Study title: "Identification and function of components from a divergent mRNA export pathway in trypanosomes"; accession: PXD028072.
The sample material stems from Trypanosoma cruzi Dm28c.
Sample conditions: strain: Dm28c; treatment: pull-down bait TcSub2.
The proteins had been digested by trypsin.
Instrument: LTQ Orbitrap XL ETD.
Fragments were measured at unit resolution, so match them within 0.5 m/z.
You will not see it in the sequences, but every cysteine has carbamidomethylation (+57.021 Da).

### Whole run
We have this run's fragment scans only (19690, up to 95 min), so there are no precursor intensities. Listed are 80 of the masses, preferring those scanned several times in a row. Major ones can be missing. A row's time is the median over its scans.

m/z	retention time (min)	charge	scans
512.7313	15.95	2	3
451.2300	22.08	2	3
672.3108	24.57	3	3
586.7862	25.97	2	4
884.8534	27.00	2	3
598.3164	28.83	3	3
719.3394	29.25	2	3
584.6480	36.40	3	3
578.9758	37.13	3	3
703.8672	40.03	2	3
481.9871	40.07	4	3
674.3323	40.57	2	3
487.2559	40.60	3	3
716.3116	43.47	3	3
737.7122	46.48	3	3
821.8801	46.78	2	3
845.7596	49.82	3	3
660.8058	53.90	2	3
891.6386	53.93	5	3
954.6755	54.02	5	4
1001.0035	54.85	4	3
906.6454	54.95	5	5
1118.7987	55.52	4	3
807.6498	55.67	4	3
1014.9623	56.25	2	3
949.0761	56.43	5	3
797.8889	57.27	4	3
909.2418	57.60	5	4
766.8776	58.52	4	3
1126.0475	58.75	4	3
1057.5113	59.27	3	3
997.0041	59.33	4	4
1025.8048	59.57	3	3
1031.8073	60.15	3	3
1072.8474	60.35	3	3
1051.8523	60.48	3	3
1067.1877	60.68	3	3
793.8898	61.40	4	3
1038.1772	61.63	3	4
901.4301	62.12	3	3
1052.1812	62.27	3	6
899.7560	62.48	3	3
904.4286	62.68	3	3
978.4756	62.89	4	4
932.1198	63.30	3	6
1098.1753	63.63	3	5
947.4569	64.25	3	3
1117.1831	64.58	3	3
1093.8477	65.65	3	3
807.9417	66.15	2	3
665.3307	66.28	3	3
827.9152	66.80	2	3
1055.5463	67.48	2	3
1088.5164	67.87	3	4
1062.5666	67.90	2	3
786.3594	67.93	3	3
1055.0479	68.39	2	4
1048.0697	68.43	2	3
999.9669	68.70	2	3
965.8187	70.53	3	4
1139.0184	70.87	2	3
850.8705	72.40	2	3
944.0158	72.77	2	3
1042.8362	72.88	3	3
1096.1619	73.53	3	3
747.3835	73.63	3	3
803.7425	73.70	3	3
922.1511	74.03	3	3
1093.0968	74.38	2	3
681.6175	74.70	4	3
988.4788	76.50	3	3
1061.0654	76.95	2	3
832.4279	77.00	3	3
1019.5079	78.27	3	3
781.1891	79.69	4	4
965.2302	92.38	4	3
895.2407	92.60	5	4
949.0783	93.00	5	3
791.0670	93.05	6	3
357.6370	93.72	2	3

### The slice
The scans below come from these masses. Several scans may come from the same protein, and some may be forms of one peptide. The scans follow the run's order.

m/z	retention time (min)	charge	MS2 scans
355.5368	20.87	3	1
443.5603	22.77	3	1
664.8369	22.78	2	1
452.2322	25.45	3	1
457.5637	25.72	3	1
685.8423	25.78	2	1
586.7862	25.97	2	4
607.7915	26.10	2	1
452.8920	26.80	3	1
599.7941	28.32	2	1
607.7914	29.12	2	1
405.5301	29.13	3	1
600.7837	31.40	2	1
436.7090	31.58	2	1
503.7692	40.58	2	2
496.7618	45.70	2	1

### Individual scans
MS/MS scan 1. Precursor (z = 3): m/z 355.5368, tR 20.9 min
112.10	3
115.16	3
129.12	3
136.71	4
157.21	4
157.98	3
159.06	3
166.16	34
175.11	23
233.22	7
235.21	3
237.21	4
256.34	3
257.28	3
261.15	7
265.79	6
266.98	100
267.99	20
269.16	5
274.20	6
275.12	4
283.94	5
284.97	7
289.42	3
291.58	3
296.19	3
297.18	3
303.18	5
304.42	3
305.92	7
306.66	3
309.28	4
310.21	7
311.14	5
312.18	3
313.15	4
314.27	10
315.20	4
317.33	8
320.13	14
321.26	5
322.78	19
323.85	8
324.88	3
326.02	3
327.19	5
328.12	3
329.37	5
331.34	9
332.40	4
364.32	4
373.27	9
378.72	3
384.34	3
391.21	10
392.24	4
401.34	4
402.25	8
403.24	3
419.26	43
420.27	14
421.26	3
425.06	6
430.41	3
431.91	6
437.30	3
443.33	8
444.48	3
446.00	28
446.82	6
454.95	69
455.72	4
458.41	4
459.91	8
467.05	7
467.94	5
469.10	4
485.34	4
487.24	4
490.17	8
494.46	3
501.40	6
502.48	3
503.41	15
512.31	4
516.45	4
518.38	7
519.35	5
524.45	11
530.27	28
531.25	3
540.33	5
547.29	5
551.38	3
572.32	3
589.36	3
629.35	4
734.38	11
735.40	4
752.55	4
Proposed peptide: RYVVSERR
Confidence in the match: very high, 99%
From: Chromatin target of PRMT1 protein C-terminal domain-containing protein (C3747_113g95, A0A2V2WIQ6)
Fragment matches:
m/z 175.11: y1
m/z 331.34: y2
m/z 166.16: y2++
m/z 547.29: y4
m/z 373.27: y6++
m/z 454.95: y7++
m/z 320.13: b2
m/z 419.26: b3
m/z 518.38: b4
m/z 734.38: b6
m/z 314.27: y2-NH3
m/z 530.27: y4-NH3
m/z 129.12: a1
m/z 391.21: a3
m/z 446.00: b7++ or y7-H2O++
m/z 420.27: b3 M+1
m/z 531.25: y4-NH3 M+1
m/z 735.40: b6 M+1

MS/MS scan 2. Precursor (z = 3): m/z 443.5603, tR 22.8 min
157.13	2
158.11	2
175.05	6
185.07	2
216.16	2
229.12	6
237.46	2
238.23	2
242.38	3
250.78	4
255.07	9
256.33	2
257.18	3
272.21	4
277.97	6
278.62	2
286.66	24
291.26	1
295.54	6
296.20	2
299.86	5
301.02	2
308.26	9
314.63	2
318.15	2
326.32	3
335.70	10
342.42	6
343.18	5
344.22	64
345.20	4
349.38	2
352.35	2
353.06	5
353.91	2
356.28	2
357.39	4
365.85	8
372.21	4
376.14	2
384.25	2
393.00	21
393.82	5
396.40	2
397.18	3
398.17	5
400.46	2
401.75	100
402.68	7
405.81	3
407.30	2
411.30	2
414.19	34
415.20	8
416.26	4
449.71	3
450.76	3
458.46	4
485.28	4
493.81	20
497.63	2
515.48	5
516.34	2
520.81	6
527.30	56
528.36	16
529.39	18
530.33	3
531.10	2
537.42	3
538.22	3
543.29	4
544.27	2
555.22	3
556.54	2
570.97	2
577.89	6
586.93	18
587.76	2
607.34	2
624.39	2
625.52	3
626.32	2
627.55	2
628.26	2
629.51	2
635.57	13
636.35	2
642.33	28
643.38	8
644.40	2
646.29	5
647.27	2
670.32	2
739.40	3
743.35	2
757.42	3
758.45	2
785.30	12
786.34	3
Proposed peptide: RSGRDDDIAAPR
Confidence in the match: very high, 99%
From: Chromatin target of PRMT1 protein C-terminal domain-containing protein (C3747_113g95, A0A2V2WIQ6)
Fragment matches:
m/z 175.05: y1
m/z 272.21: y2
m/z 414.19: y4
m/z 527.30: y5
m/z 642.33: y6
m/z 757.42: y7
m/z 586.93: y11++
m/z 286.66: b5++
m/z 344.22: b6++
m/z 401.75: b7++
m/z 493.81: b9++
m/z 529.39: b10++
m/z 255.07: y2-NH3
m/z 785.30: b7-NH3
m/z 393.00: b7-H2O++ or b7-NH3++
m/z 415.20: y4 M+1
m/z 528.36: y5 M+1
m/z 643.38: y6 M+1
m/z 786.34: b7-NH3 M+1

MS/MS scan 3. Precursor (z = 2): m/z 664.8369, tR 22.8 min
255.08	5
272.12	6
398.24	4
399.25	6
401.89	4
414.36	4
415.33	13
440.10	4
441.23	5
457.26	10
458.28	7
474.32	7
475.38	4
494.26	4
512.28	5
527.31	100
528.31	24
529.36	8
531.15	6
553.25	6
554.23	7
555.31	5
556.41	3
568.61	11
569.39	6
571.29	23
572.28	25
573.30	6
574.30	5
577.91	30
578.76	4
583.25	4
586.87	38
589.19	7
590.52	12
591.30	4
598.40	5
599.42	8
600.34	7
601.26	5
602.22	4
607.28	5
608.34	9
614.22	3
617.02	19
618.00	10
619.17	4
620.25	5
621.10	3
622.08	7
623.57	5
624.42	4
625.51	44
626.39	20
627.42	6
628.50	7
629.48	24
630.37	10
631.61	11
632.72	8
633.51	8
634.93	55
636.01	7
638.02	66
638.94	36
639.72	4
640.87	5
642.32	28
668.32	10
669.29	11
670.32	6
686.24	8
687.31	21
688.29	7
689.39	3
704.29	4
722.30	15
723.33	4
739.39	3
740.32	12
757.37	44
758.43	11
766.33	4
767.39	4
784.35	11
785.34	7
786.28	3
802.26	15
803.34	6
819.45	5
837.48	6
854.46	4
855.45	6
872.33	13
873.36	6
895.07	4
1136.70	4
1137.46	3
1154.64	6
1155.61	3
Same neutral mass as scan 2, in a different charge state and at about the same time. The peaks in common include scan 2's y2, y4, y5, y6, y7 and y11++.
Proposed peptide: RSGRDDDIAAPR
Confidence in the match: very high, 99%
From: Chromatin target of PRMT1 protein C-terminal domain-containing protein (C3747_113g95, A0A2V2WIQ6)
Fragment matches:
m/z 272.12: y2
m/z 414.36: y4
m/z 527.31: y5
m/z 642.32: y6
m/z 757.37: y7
m/z 872.33: y8
m/z 586.87: y11++
m/z 457.26: b4
m/z 572.28: b5
m/z 687.31: b6
m/z 802.26: b7
m/z 255.08: y2-NH3
m/z 739.39: y7-H2O
m/z 740.32: y7-NH3
m/z 854.46: y8-H2O
m/z 554.23: b5-H2O
m/z 669.29: b6-H2O
m/z 784.35: b7-H2O
m/z 577.91: b11++ or y11-H2O++
m/z 528.31: y5 M+1
m/z 573.30: b5 M+1
m/z 688.29: b6 M+1
m/z 758.43: y7 M+1
m/z 803.34: b7 M+1
m/z 873.36: y8 M+1

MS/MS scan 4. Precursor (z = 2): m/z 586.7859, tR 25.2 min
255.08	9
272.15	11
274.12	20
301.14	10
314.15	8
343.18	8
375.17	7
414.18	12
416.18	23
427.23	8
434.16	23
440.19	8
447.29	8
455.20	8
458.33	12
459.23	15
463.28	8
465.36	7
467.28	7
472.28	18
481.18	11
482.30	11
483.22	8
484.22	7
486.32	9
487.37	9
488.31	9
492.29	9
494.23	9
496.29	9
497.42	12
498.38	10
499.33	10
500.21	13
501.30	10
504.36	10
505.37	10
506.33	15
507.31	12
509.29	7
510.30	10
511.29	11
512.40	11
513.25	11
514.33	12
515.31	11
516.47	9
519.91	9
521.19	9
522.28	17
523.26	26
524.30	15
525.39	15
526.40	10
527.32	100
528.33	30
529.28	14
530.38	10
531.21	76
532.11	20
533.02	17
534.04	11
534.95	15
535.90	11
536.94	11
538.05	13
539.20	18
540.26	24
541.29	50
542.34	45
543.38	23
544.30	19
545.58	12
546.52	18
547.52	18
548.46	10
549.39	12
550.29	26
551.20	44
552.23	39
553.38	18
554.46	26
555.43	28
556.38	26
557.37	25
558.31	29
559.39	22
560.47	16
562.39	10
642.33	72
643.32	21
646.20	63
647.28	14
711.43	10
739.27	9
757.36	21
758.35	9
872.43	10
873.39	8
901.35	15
Against scan 2, this peptide measures about 156.10 Da lighter. Recurring here: that scan's y2, y4, y5, y6 and y7.
Proposed peptide: SGRDDDIAAPR
Confidence in the match: very high, 99%
From: Chromatin target of PRMT1 protein C-terminal domain-containing protein (C3747_113g95, A0A2V2WIQ6)
Fragment matches:
m/z 272.15: y2
m/z 343.18: y3
m/z 414.18: y4
m/z 527.32: y5
m/z 642.33: y6
m/z 757.36: y7
m/z 872.43: y8
m/z 301.14: b3
m/z 416.18: b4
m/z 531.21: b5
m/z 646.20: b6
m/z 901.35: b9
m/z 509.29: y5-H2O
m/z 528.33: y5 M+1
m/z 532.11: b5 M+1
m/z 643.32: y6 M+1
m/z 647.28: b6 M+1
m/z 758.35: y7 M+1

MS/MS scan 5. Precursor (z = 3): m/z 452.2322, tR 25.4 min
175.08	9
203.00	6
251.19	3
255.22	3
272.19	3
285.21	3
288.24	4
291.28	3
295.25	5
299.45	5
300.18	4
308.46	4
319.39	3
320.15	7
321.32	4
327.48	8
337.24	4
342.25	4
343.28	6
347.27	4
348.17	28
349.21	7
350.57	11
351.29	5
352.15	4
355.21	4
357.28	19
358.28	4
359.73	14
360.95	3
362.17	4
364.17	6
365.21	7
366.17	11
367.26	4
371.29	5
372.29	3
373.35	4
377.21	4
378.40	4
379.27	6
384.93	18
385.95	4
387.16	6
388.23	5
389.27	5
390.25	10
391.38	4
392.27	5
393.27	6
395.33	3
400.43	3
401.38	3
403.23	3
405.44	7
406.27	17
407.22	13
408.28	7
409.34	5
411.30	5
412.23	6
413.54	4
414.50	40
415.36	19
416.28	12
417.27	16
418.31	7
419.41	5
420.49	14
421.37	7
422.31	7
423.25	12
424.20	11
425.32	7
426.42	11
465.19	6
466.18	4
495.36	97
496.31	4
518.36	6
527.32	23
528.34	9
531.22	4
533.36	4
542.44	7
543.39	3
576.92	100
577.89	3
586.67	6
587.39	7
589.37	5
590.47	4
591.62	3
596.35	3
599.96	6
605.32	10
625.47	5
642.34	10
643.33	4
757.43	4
Compared with scan 3, this peptide measures about 26.02 Da heavier. Shared peaks include that scan's y2, y5, y6 and y7.
Proposed peptide: [+26.0157]-RSGRDDDIAAPR
Confidence in the match: moderate, 80%
Alternative assignments: something else [very low, 20%]
From: Chromatin target of PRMT1 protein C-terminal domain-containing protein (C3747_113g95, A0A2V2WIQ6), if the peptide is right
Fragment matches:
m/z 175.08: y1
m/z 272.19: y2
m/z 343.28: y3
m/z 527.32: y5
m/z 642.34: y6
m/z 757.43: y7
m/z 357.28: b6++
m/z 414.50: b7++
m/z 348.17: b6-H2O++
m/z 528.34: y5 M+1
m/z 643.33: y6 M+1

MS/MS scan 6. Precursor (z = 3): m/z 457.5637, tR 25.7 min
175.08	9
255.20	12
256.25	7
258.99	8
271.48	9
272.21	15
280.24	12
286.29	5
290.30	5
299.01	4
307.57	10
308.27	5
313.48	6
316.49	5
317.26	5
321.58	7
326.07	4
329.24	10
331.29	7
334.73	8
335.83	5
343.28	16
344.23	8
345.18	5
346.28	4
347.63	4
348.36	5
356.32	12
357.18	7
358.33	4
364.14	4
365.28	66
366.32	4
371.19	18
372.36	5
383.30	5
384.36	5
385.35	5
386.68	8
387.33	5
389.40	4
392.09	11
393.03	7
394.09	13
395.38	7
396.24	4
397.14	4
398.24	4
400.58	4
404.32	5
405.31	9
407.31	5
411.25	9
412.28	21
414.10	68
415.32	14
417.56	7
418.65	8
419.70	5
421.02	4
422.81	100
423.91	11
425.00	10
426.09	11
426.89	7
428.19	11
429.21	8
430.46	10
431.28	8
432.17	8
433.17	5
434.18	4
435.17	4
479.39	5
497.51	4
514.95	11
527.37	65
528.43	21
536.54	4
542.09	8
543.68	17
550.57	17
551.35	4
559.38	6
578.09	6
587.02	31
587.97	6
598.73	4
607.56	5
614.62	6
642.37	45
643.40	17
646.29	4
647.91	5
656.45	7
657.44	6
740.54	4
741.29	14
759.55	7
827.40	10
Against scan 3, this peptide measures about 42.01 Da heavier. Shared peaks include that scan's y2, y5, y6 and y11++.
Proposed peptide: [+42.0106]-RSGRDDDIAAPR
Confidence in the match: moderate, 80%
Alternative assignments: something else [very low, 20%]
From: Chromatin target of PRMT1 protein C-terminal domain-containing protein (C3747_113g95, A0A2V2WIQ6), if the peptide is right
Fragment matches:
m/z 175.08: y1
m/z 272.21: y2
m/z 343.28: y3
m/z 527.37: y5
m/z 642.37: y6
m/z 587.02: y11++
m/z 286.29: b2
m/z 365.28: b6++
m/z 422.81: b7++
m/z 550.57: b10++
m/z 255.20: y2-NH3
m/z 356.32: b6-H2O++
m/z 414.10: y4 or b7-H2O++
m/z 514.95: y9++ or b9++
m/z 528.43: y5 M+1
m/z 643.40: y6 M+1

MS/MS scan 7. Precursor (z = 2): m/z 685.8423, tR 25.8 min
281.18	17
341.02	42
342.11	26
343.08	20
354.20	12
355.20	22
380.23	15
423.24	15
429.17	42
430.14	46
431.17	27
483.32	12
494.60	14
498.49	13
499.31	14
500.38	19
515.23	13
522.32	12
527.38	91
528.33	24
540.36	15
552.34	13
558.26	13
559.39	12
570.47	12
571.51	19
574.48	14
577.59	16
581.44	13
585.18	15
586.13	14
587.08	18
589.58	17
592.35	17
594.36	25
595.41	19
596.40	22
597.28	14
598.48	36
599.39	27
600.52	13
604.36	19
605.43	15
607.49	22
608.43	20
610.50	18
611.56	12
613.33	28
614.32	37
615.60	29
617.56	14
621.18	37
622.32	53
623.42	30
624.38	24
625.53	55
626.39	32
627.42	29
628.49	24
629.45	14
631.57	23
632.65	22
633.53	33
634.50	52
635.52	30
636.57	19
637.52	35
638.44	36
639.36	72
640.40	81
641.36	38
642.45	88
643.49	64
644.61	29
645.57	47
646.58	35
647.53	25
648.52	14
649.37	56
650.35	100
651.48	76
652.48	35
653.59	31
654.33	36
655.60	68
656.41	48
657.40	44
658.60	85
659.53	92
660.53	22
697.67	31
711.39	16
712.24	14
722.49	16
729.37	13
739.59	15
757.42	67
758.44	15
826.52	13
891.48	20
Proposed peptide: unidentified

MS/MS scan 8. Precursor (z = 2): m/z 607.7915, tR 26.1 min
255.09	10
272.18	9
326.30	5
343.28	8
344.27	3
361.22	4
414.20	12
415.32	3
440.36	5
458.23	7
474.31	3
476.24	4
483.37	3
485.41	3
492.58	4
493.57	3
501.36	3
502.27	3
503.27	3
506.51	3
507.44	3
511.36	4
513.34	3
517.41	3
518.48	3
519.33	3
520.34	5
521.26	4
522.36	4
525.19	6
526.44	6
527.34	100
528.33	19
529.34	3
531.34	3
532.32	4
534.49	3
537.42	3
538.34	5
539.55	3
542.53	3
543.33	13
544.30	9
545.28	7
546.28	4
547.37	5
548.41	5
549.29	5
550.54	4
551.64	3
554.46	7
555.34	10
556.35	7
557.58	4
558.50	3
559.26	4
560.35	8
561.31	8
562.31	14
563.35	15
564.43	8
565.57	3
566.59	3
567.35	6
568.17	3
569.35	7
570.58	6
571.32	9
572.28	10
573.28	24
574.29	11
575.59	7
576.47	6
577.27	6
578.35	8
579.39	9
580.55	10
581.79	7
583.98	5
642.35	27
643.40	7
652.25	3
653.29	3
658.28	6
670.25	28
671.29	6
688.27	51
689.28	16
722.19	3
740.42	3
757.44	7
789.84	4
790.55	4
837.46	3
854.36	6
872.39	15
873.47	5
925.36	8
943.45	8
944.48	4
Relative to scan 4, this peptide measures about 42.01 Da heavier. Shared peaks include scan 4's y2, y4, y5, y6 and y7. Moved by the same mass: that scan's b4 to 458.23, b5 to 573.28, b6 to 688.27, b9 to 943.45.
Proposed peptide: [+42.0106]-SGRDDDIAAPR
Confidence in the match: high, 85%
Alternative assignments: something else [very low, 15%]
From: Chromatin target of PRMT1 protein C-terminal domain-containing protein (C3747_113g95, A0A2V2WIQ6)
Fragment matches:
m/z 272.18: y2
m/z 414.20: y4
m/z 527.34: y5
m/z 642.35: y6
m/z 757.44: y7
m/z 543.33: y10++
m/z 458.23: b4
m/z 573.28: b5
m/z 688.27: b6
m/z 943.45: b9
m/z 740.42: y7-NH3
m/z 670.25: b6-H2O
m/z 343.28: y3 or b3
m/z 872.39: y8 or b8
m/z 415.32: y4 M+1
m/z 528.33: y5 M+1
m/z 574.29: b5 M+1
m/z 643.40: y6 M+1
m/z 689.28: b6 M+1
m/z 944.48: b9 M+1

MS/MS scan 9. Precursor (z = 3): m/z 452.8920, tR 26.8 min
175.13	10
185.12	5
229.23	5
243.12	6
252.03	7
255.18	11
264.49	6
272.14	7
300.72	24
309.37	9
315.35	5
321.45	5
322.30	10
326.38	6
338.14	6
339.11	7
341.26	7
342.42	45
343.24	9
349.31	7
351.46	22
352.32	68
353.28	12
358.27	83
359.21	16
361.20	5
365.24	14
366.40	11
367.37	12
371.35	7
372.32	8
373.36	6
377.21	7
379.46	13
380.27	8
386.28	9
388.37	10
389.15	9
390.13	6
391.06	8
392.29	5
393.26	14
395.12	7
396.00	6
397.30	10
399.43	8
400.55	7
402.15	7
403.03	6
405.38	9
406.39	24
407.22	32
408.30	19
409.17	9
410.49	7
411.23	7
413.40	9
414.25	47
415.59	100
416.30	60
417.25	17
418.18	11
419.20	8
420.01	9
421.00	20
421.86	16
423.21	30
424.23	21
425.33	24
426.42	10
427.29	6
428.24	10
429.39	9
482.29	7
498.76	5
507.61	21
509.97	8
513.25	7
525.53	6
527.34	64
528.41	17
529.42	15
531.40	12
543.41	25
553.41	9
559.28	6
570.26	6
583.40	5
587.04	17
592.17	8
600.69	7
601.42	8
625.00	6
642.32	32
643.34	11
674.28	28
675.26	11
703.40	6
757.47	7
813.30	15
Against scan 3, this peptide measures about 27.99 Da heavier. Shared peaks include scan 3's y4, y5, y6, y7 and y11++.
Proposed peptide: [+27.9949]-RSGRDDDIAAPR
Confidence in the match: moderate, 80%
Alternative assignments: RS[+27.9949]GRDDDIAAPR [very low, 5%]; something else [very low, 15%]
From: Chromatin target of PRMT1 protein C-terminal domain-containing protein (C3747_113g95, A0A2V2WIQ6)
Fragment matches for the leading candidate:
m/z 175.13: y1
m/z 414.25: y4
m/z 527.34: y5
m/z 642.32: y6
m/z 757.47: y7
m/z 379.46: y7++
m/z 587.04: y11++
m/z 185.12: b1
m/z 300.72: b5++
m/z 358.27: b6++
m/z 415.59: b7++
m/z 543.41: b10++ or y10++
m/z 528.41: y5 M+1
m/z 643.34: y6 M+1

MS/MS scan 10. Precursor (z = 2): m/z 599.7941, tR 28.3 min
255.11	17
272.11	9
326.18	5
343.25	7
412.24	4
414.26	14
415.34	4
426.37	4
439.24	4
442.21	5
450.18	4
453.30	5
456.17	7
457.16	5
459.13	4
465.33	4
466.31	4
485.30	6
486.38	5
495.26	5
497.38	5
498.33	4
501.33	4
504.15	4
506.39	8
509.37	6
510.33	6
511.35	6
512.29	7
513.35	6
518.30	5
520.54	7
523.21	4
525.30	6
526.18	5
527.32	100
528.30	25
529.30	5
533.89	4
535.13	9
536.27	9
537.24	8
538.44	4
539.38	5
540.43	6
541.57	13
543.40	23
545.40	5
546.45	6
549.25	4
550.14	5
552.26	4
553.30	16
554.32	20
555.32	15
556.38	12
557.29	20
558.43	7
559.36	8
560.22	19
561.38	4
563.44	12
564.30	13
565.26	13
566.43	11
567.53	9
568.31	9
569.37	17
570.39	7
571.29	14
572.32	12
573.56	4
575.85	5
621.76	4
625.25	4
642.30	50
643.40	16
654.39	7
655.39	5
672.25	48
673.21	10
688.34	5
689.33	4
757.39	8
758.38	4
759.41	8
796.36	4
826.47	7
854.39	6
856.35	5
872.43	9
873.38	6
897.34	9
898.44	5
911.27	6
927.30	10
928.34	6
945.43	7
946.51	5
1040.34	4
Against scan 4, the neutral mass is about 26.02 Da heavier. The peaks in common include that scan's y2, y3, y4, y5, y6, y7 and y8. Shifted by that mass: scan 4's b4 to 442.21, b5 to 557.29, b6 to 672.25, b9 to 927.30.
Proposed peptide: [+26.0157]-SGRDDDIAAPR
Confidence in the match: moderate, 80%
Alternative assignments: something else [very low, 20%]
From: Chromatin target of PRMT1 protein C-terminal domain-containing protein (C3747_113g95, A0A2V2WIQ6), if the peptide is right
Fragment matches:
m/z 272.11: y2
m/z 343.25: y3
m/z 414.26: y4
m/z 527.32: y5
m/z 642.30: y6
m/z 757.39: y7
m/z 872.43: y8
m/z 543.40: y10++
m/z 442.21: b4
m/z 557.29: b5
m/z 672.25: b6
m/z 856.35: b8
m/z 927.30: b9
m/z 255.11: y2-NH3
m/z 326.18: y3-NH3
m/z 854.39: y8-H2O
m/z 415.34: y4 M+1
m/z 528.30: y5 M+1
m/z 558.43: b5 M+1
m/z 643.40: y6 M+1
m/z 673.21: b6 M+1
m/z 758.38: y7 M+1
m/z 928.34: b9 M+1

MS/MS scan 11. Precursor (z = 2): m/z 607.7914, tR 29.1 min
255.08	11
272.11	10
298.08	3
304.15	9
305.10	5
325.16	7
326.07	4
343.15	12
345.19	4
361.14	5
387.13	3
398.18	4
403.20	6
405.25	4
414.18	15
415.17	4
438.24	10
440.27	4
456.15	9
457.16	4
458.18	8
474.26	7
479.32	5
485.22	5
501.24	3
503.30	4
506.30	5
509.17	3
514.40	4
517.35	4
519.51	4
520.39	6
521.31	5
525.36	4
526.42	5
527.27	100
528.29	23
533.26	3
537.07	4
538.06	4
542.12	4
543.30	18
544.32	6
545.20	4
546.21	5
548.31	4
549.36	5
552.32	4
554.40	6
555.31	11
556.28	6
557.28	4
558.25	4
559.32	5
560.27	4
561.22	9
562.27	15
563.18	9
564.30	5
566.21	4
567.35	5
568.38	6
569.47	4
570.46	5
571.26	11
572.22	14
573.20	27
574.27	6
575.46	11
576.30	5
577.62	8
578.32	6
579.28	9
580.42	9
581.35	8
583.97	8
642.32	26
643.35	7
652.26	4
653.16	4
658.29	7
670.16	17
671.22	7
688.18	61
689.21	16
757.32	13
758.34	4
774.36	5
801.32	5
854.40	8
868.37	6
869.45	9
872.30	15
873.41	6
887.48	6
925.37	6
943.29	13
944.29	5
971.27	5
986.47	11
The same precursor as scan 8, but 3 min later. Shared peaks include scan 8's b6, b9, y2, y4, y5, y6, y7 and y10++.
Proposed peptide: [+42.0106]-SGRDDDIAAPR
Confidence in the match: high, 85%
Alternative assignments: something else [very low, 15%]
From: Chromatin target of PRMT1 protein C-terminal domain-containing protein (C3747_113g95, A0A2V2WIQ6)
Fragment matches:
m/z 272.11: y2
m/z 414.18: y4
m/z 527.27: y5
m/z 642.32: y6
m/z 757.32: y7
m/z 543.30: y10++
m/z 458.18: b4
m/z 573.20: b5
m/z 688.18: b6
m/z 801.32: b7
m/z 943.29: b9
m/z 255.08: y2-NH3
m/z 670.16: b6-H2O
m/z 925.37: b9-H2O
m/z 343.15: b3 or y3
m/z 872.30: b8 or y8
m/z 415.17: y4 M+1
m/z 528.29: y5 M+1
m/z 574.27: b5 M+1
m/z 643.35: y6 M+1
m/z 689.21: b6 M+1
m/z 758.34: y7 M+1
m/z 944.29: b9 M+1

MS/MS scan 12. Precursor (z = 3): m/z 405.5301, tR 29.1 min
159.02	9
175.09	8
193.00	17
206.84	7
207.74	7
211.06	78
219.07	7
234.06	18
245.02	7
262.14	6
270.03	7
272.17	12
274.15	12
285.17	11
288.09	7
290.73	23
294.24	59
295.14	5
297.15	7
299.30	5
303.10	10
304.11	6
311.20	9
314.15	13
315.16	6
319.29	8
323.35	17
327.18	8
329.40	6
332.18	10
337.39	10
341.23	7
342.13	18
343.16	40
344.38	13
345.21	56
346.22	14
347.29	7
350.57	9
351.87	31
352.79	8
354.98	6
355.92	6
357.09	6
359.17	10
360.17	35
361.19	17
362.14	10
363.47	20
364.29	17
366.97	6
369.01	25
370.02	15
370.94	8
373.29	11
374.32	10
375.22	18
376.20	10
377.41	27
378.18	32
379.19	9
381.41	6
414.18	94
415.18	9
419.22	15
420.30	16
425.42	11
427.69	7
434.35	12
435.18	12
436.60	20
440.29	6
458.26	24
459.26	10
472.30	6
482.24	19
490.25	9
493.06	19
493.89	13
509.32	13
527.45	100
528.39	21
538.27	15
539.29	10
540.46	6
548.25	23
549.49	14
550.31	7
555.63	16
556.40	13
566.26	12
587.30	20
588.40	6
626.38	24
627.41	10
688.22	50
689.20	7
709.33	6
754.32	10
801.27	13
The same neutral mass as scan 8, in a different charge state, but 3 min later. The peaks in common include that scan's b4, b6, y2, y4 and y5.
Proposed peptide: [+42.0106]-SGRDDDIAAPR
Confidence in the match: moderate, 70%
Alternative assignments: something else [very low, 30%]
From: Chromatin target of PRMT1 protein C-terminal domain-containing protein (C3747_113g95, A0A2V2WIQ6), if the peptide is right
Fragment matches:
m/z 175.09: y1
m/z 272.17: y2
m/z 414.18: y4
m/z 527.45: y5
m/z 458.26: b4
m/z 688.22: b6
m/z 801.27: b7
m/z 472.30: b9++
m/z 159.02: a2
m/z 343.16: y3 or b3
m/z 436.60: y8++ or b8++
m/z 415.18: y4 M+1
m/z 459.26: b4 M+1
m/z 528.39: y5 M+1
m/z 689.20: b6 M+1

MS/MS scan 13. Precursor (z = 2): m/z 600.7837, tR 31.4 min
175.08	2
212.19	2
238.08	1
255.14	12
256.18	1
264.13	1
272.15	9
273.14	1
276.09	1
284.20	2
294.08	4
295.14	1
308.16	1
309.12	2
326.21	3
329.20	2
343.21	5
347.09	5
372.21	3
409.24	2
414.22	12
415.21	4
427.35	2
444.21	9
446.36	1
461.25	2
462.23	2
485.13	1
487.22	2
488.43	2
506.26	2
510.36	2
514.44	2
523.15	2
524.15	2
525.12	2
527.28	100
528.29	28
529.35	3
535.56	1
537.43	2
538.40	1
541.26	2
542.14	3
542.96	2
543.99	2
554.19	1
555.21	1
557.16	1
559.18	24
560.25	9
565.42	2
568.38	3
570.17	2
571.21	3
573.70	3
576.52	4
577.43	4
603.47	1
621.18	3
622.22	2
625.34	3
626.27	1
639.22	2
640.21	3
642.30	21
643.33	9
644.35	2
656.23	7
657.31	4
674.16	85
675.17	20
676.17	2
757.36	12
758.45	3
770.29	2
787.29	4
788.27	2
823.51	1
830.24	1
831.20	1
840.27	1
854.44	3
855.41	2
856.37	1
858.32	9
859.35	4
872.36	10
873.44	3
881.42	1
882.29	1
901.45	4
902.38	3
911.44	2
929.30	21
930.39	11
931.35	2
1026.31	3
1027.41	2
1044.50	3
Compared with scan 4, this peptide measures about 28.00 Da heavier. Shared peaks include that scan's y2, y3, y4, y5, y6, y7 and y8. Moved by the same mass: scan 4's b3 to 329.20, b4 to 444.21, b5 to 559.18, b6 to 674.16, b9 to 929.30.
Proposed peptide: [+27.9949]-SGRDDDIAAPR
Confidence in the match: moderate, 70%
Alternative assignments: S[+27.9949]GRDDDIAAPR [very low, 15%]; something else [very low, 15%]
From: Chromatin target of PRMT1 protein C-terminal domain-containing protein (C3747_113g95, A0A2V2WIQ6)
Fragment matches for the leading candidate:
m/z 175.08: y1
m/z 272.15: y2
m/z 343.21: y3
m/z 414.22: y4
m/z 527.28: y5
m/z 642.30: y6
m/z 757.36: y7
m/z 872.36: y8
m/z 329.20: b3
m/z 444.21: b4
m/z 559.18: b5
m/z 674.16: b6
m/z 787.29: b7
m/z 858.32: b8
m/z 929.30: b9
m/z 1026.31: b10
m/z 255.14: y2-NH3
m/z 326.21: y3-NH3
m/z 625.34: y6-NH3
m/z 854.44: y8-H2O
m/z 542.14: b5-NH3
m/z 656.23: b6-H2O
m/z 415.21: y4 M+1
m/z 528.29: y5 M+1
m/z 560.25: b5 M+1
m/z 626.27: y6-NH3 M+1
m/z 643.33: y6 M+1
m/z 675.17: b6 M+1
m/z 758.45: y7 M+1
m/z 788.27: b7 M+1
m/z 859.35: b8 M+1
m/z 873.44: y8 M+1
m/z 930.39: b9 M+1

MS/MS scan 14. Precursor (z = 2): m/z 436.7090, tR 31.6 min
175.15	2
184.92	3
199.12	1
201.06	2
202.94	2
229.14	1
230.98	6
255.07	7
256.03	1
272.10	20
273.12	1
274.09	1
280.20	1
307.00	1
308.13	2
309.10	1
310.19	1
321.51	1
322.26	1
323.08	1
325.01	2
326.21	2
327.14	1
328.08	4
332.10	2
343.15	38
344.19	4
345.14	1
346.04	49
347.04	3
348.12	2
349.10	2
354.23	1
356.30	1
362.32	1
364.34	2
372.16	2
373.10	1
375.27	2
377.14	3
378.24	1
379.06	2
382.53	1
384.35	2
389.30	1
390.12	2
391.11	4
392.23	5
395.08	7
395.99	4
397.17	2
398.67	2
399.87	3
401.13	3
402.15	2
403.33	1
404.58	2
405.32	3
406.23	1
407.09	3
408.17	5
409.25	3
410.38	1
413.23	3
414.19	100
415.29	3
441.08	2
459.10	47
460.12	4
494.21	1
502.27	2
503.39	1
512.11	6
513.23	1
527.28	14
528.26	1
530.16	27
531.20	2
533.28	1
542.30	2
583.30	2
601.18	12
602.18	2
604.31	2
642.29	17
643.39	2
Compared with scan 4, the neutral mass is about 300.15 Da lighter. Recurring here: scan 4's y2, y3, y4, y5 and y6. Shifted by that mass: scan 4's b5 to 230.98 (b2 here), b6 to 346.04 (b3 here), b9 to 601.18 (b6 here).
Proposed peptide: DDDIAAPR
Confidence in the match: very high, 99%
From: Chromatin target of PRMT1 protein C-terminal domain-containing protein (C3747_113g95, A0A2V2WIQ6)
Fragment matches:
m/z 175.15: y1
m/z 272.10: y2
m/z 343.15: y3
m/z 414.19: y4
m/z 527.28: y5
m/z 642.29: y6
m/z 230.98: b2
m/z 346.04: b3
m/z 459.10: b4
m/z 530.16: b5
m/z 601.18: b6
m/z 255.07: y2-NH3
m/z 328.08: b3-H2O
m/z 441.08: b4-H2O
m/z 512.11: b5-H2O
m/z 415.29: y4 M+1
m/z 460.12: b4 M+1
m/z 513.23: b5-H2O M+1
m/z 528.26: y5 M+1
m/z 531.20: b5 M+1
m/z 602.18: b6 M+1
m/z 643.39: y6 M+1

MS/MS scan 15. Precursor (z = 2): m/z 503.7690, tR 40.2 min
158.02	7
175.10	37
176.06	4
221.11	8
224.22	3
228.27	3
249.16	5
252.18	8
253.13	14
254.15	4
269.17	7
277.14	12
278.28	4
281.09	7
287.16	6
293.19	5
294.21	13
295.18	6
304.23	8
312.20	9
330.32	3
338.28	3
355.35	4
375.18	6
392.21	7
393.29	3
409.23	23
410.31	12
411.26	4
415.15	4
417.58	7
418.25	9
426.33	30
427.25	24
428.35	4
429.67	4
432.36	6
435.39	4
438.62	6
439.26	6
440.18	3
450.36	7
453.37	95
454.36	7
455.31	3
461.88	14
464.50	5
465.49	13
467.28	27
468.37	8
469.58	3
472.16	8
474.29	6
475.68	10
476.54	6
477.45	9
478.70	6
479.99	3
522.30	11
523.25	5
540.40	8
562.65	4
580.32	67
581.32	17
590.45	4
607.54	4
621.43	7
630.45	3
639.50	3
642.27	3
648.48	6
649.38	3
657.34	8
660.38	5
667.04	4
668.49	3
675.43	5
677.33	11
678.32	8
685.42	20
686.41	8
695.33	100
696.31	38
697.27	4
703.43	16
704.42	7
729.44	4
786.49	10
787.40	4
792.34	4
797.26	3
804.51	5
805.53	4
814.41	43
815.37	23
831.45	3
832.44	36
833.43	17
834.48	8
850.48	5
Proposed peptide: [+42.0106]-LRDLYER
Confidence in the match: high, 90%
From: Chromatin target of PRMT1 protein C-terminal domain-containing protein (C3747_113g95, A0A2V2WIQ6)
Fragment matches:
m/z 175.10: y1
m/z 304.23: y2
m/z 467.28: y3
m/z 580.32: y4
m/z 695.33: y5
m/z 426.33: y6++
m/z 312.20: b2
m/z 427.25: b3
m/z 540.40: b4
m/z 703.43: b5
m/z 832.44: b6
m/z 287.16: y2-NH3
m/z 677.33: y5-H2O
m/z 294.21: b2-H2O
m/z 409.23: b3-H2O
m/z 522.30: b4-H2O
m/z 685.42: b5-H2O
m/z 814.41: b6-H2O
m/z 428.35: b3 M+1
m/z 468.37: y3 M+1
m/z 581.32: y4 M+1
m/z 696.31: y5 M+1
m/z 704.42: b5 M+1

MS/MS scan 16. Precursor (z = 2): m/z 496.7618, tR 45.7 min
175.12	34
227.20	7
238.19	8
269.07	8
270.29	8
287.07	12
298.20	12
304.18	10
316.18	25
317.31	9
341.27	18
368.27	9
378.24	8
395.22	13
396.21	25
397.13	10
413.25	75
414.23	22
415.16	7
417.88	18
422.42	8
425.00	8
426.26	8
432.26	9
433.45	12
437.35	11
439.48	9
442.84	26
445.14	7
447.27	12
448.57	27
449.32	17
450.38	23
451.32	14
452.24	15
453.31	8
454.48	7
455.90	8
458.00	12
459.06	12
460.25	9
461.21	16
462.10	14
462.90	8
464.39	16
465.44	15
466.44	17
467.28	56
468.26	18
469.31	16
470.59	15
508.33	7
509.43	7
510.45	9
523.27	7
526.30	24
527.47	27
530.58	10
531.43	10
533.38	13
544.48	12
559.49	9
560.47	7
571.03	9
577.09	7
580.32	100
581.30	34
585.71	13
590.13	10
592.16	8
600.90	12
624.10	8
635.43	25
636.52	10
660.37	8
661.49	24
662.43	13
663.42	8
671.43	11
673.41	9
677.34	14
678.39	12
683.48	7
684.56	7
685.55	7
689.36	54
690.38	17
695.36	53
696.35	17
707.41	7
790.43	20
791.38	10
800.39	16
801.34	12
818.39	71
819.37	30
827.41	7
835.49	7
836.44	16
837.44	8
Compared with scan 15, this peptide measures about 14.01 Da lighter. Shared peaks include scan 15's y1, y2, y3, y4, y5 and y6++. Shifted by that mass: that scan's b2 to 298.20, b3 to 413.25, b4 to 526.30, b5 to 689.36, b6 to 818.39.
Proposed peptide: [+27.9949]-LRDLYER
Confidence in the match: high, 90%
From: Chromatin target of PRMT1 protein C-terminal domain-containing protein (C3747_113g95, A0A2V2WIQ6)
Fragment matches:
m/z 175.12: y1
m/z 304.18: y2
m/z 467.28: y3
m/z 580.32: y4
m/z 695.36: y5
m/z 426.26: y6++
m/z 298.20: b2
m/z 413.25: b3
m/z 526.30: b4
m/z 689.36: b5
m/z 818.39: b6
m/z 677.34: y5-H2O
m/z 395.22: b3-H2O
m/z 396.21: b3-NH3
m/z 508.33: b4-H2O
m/z 800.39: b6-H2O
m/z 270.29: a2
m/z 414.23: b3 M+1
m/z 468.26: y3 M+1
m/z 581.30: y4 M+1
m/z 690.38: b5 M+1
m/z 696.35: y5 M+1
m/z 819.37: b6 M+1

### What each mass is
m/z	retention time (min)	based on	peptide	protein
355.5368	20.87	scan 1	RYVVSERR	Chromatin target of PRMT1 protein C-terminal domain-containing protein (A0A2V2WIQ6)
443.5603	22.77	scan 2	RSGRDDDIAAPR	Chromatin target of PRMT1 protein C-terminal domain-containing protein (A0A2V2WIQ6)
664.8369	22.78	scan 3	RSGRDDDIAAPR	Chromatin target of PRMT1 protein C-terminal domain-containing protein (A0A2V2WIQ6)
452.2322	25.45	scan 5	[+26.0157]-RSGRDDDIAAPR (uncertain)	Chromatin target of PRMT1 protein C-terminal domain-containing protein (A0A2V2WIQ6), if the peptide is right
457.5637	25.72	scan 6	[+42.0106]-RSGRDDDIAAPR (uncertain)	Chromatin target of PRMT1 protein C-terminal domain-containing protein (A0A2V2WIQ6), if the peptide is right
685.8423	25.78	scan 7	unknown	-
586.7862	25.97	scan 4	SGRDDDIAAPR	Chromatin target of PRMT1 protein C-terminal domain-containing protein (A0A2V2WIQ6)
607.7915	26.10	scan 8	[+42.0106]-SGRDDDIAAPR	Chromatin target of PRMT1 protein C-terminal domain-containing protein (A0A2V2WIQ6)
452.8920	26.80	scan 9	[+27.9949]-RSGRDDDIAAPR (site uncertain)	Chromatin target of PRMT1 protein C-terminal domain-containing protein (A0A2V2WIQ6)
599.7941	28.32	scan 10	[+26.0157]-SGRDDDIAAPR (uncertain)	Chromatin target of PRMT1 protein C-terminal domain-containing protein (A0A2V2WIQ6), if the peptide is right
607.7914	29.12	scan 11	[+42.0106]-SGRDDDIAAPR	Chromatin target of PRMT1 protein C-terminal domain-containing protein (A0A2V2WIQ6)
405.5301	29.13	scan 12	[+42.0106]-SGRDDDIAAPR (uncertain)	Chromatin target of PRMT1 protein C-terminal domain-containing protein (A0A2V2WIQ6), if the peptide is right
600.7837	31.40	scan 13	[+27.9949]-SGRDDDIAAPR (site uncertain)	Chromatin target of PRMT1 protein C-terminal domain-containing protein (A0A2V2WIQ6)
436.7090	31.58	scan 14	DDDIAAPR	Chromatin target of PRMT1 protein C-terminal domain-containing protein (A0A2V2WIQ6)
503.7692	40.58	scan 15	[+42.0106]-LRDLYER	Chromatin target of PRMT1 protein C-terminal domain-containing protein (A0A2V2WIQ6)
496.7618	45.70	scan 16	[+27.9949]-LRDLYER	Chromatin target of PRMT1 protein C-terminal domain-containing protein (A0A2V2WIQ6)

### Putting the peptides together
- Scans 1, 2, 3, 4, 8, 9, 11, 13, 14, 15 and 16: 5 peptides of Chromatin target of PRMT1 protein C-terminal domain-containing protein (C3747_113g95, A0A2V2WIQ6). These scans cover residues 11-17 and 33-52 of its 210 residues. Scans 5, 6, 10 and 12 may belong here too.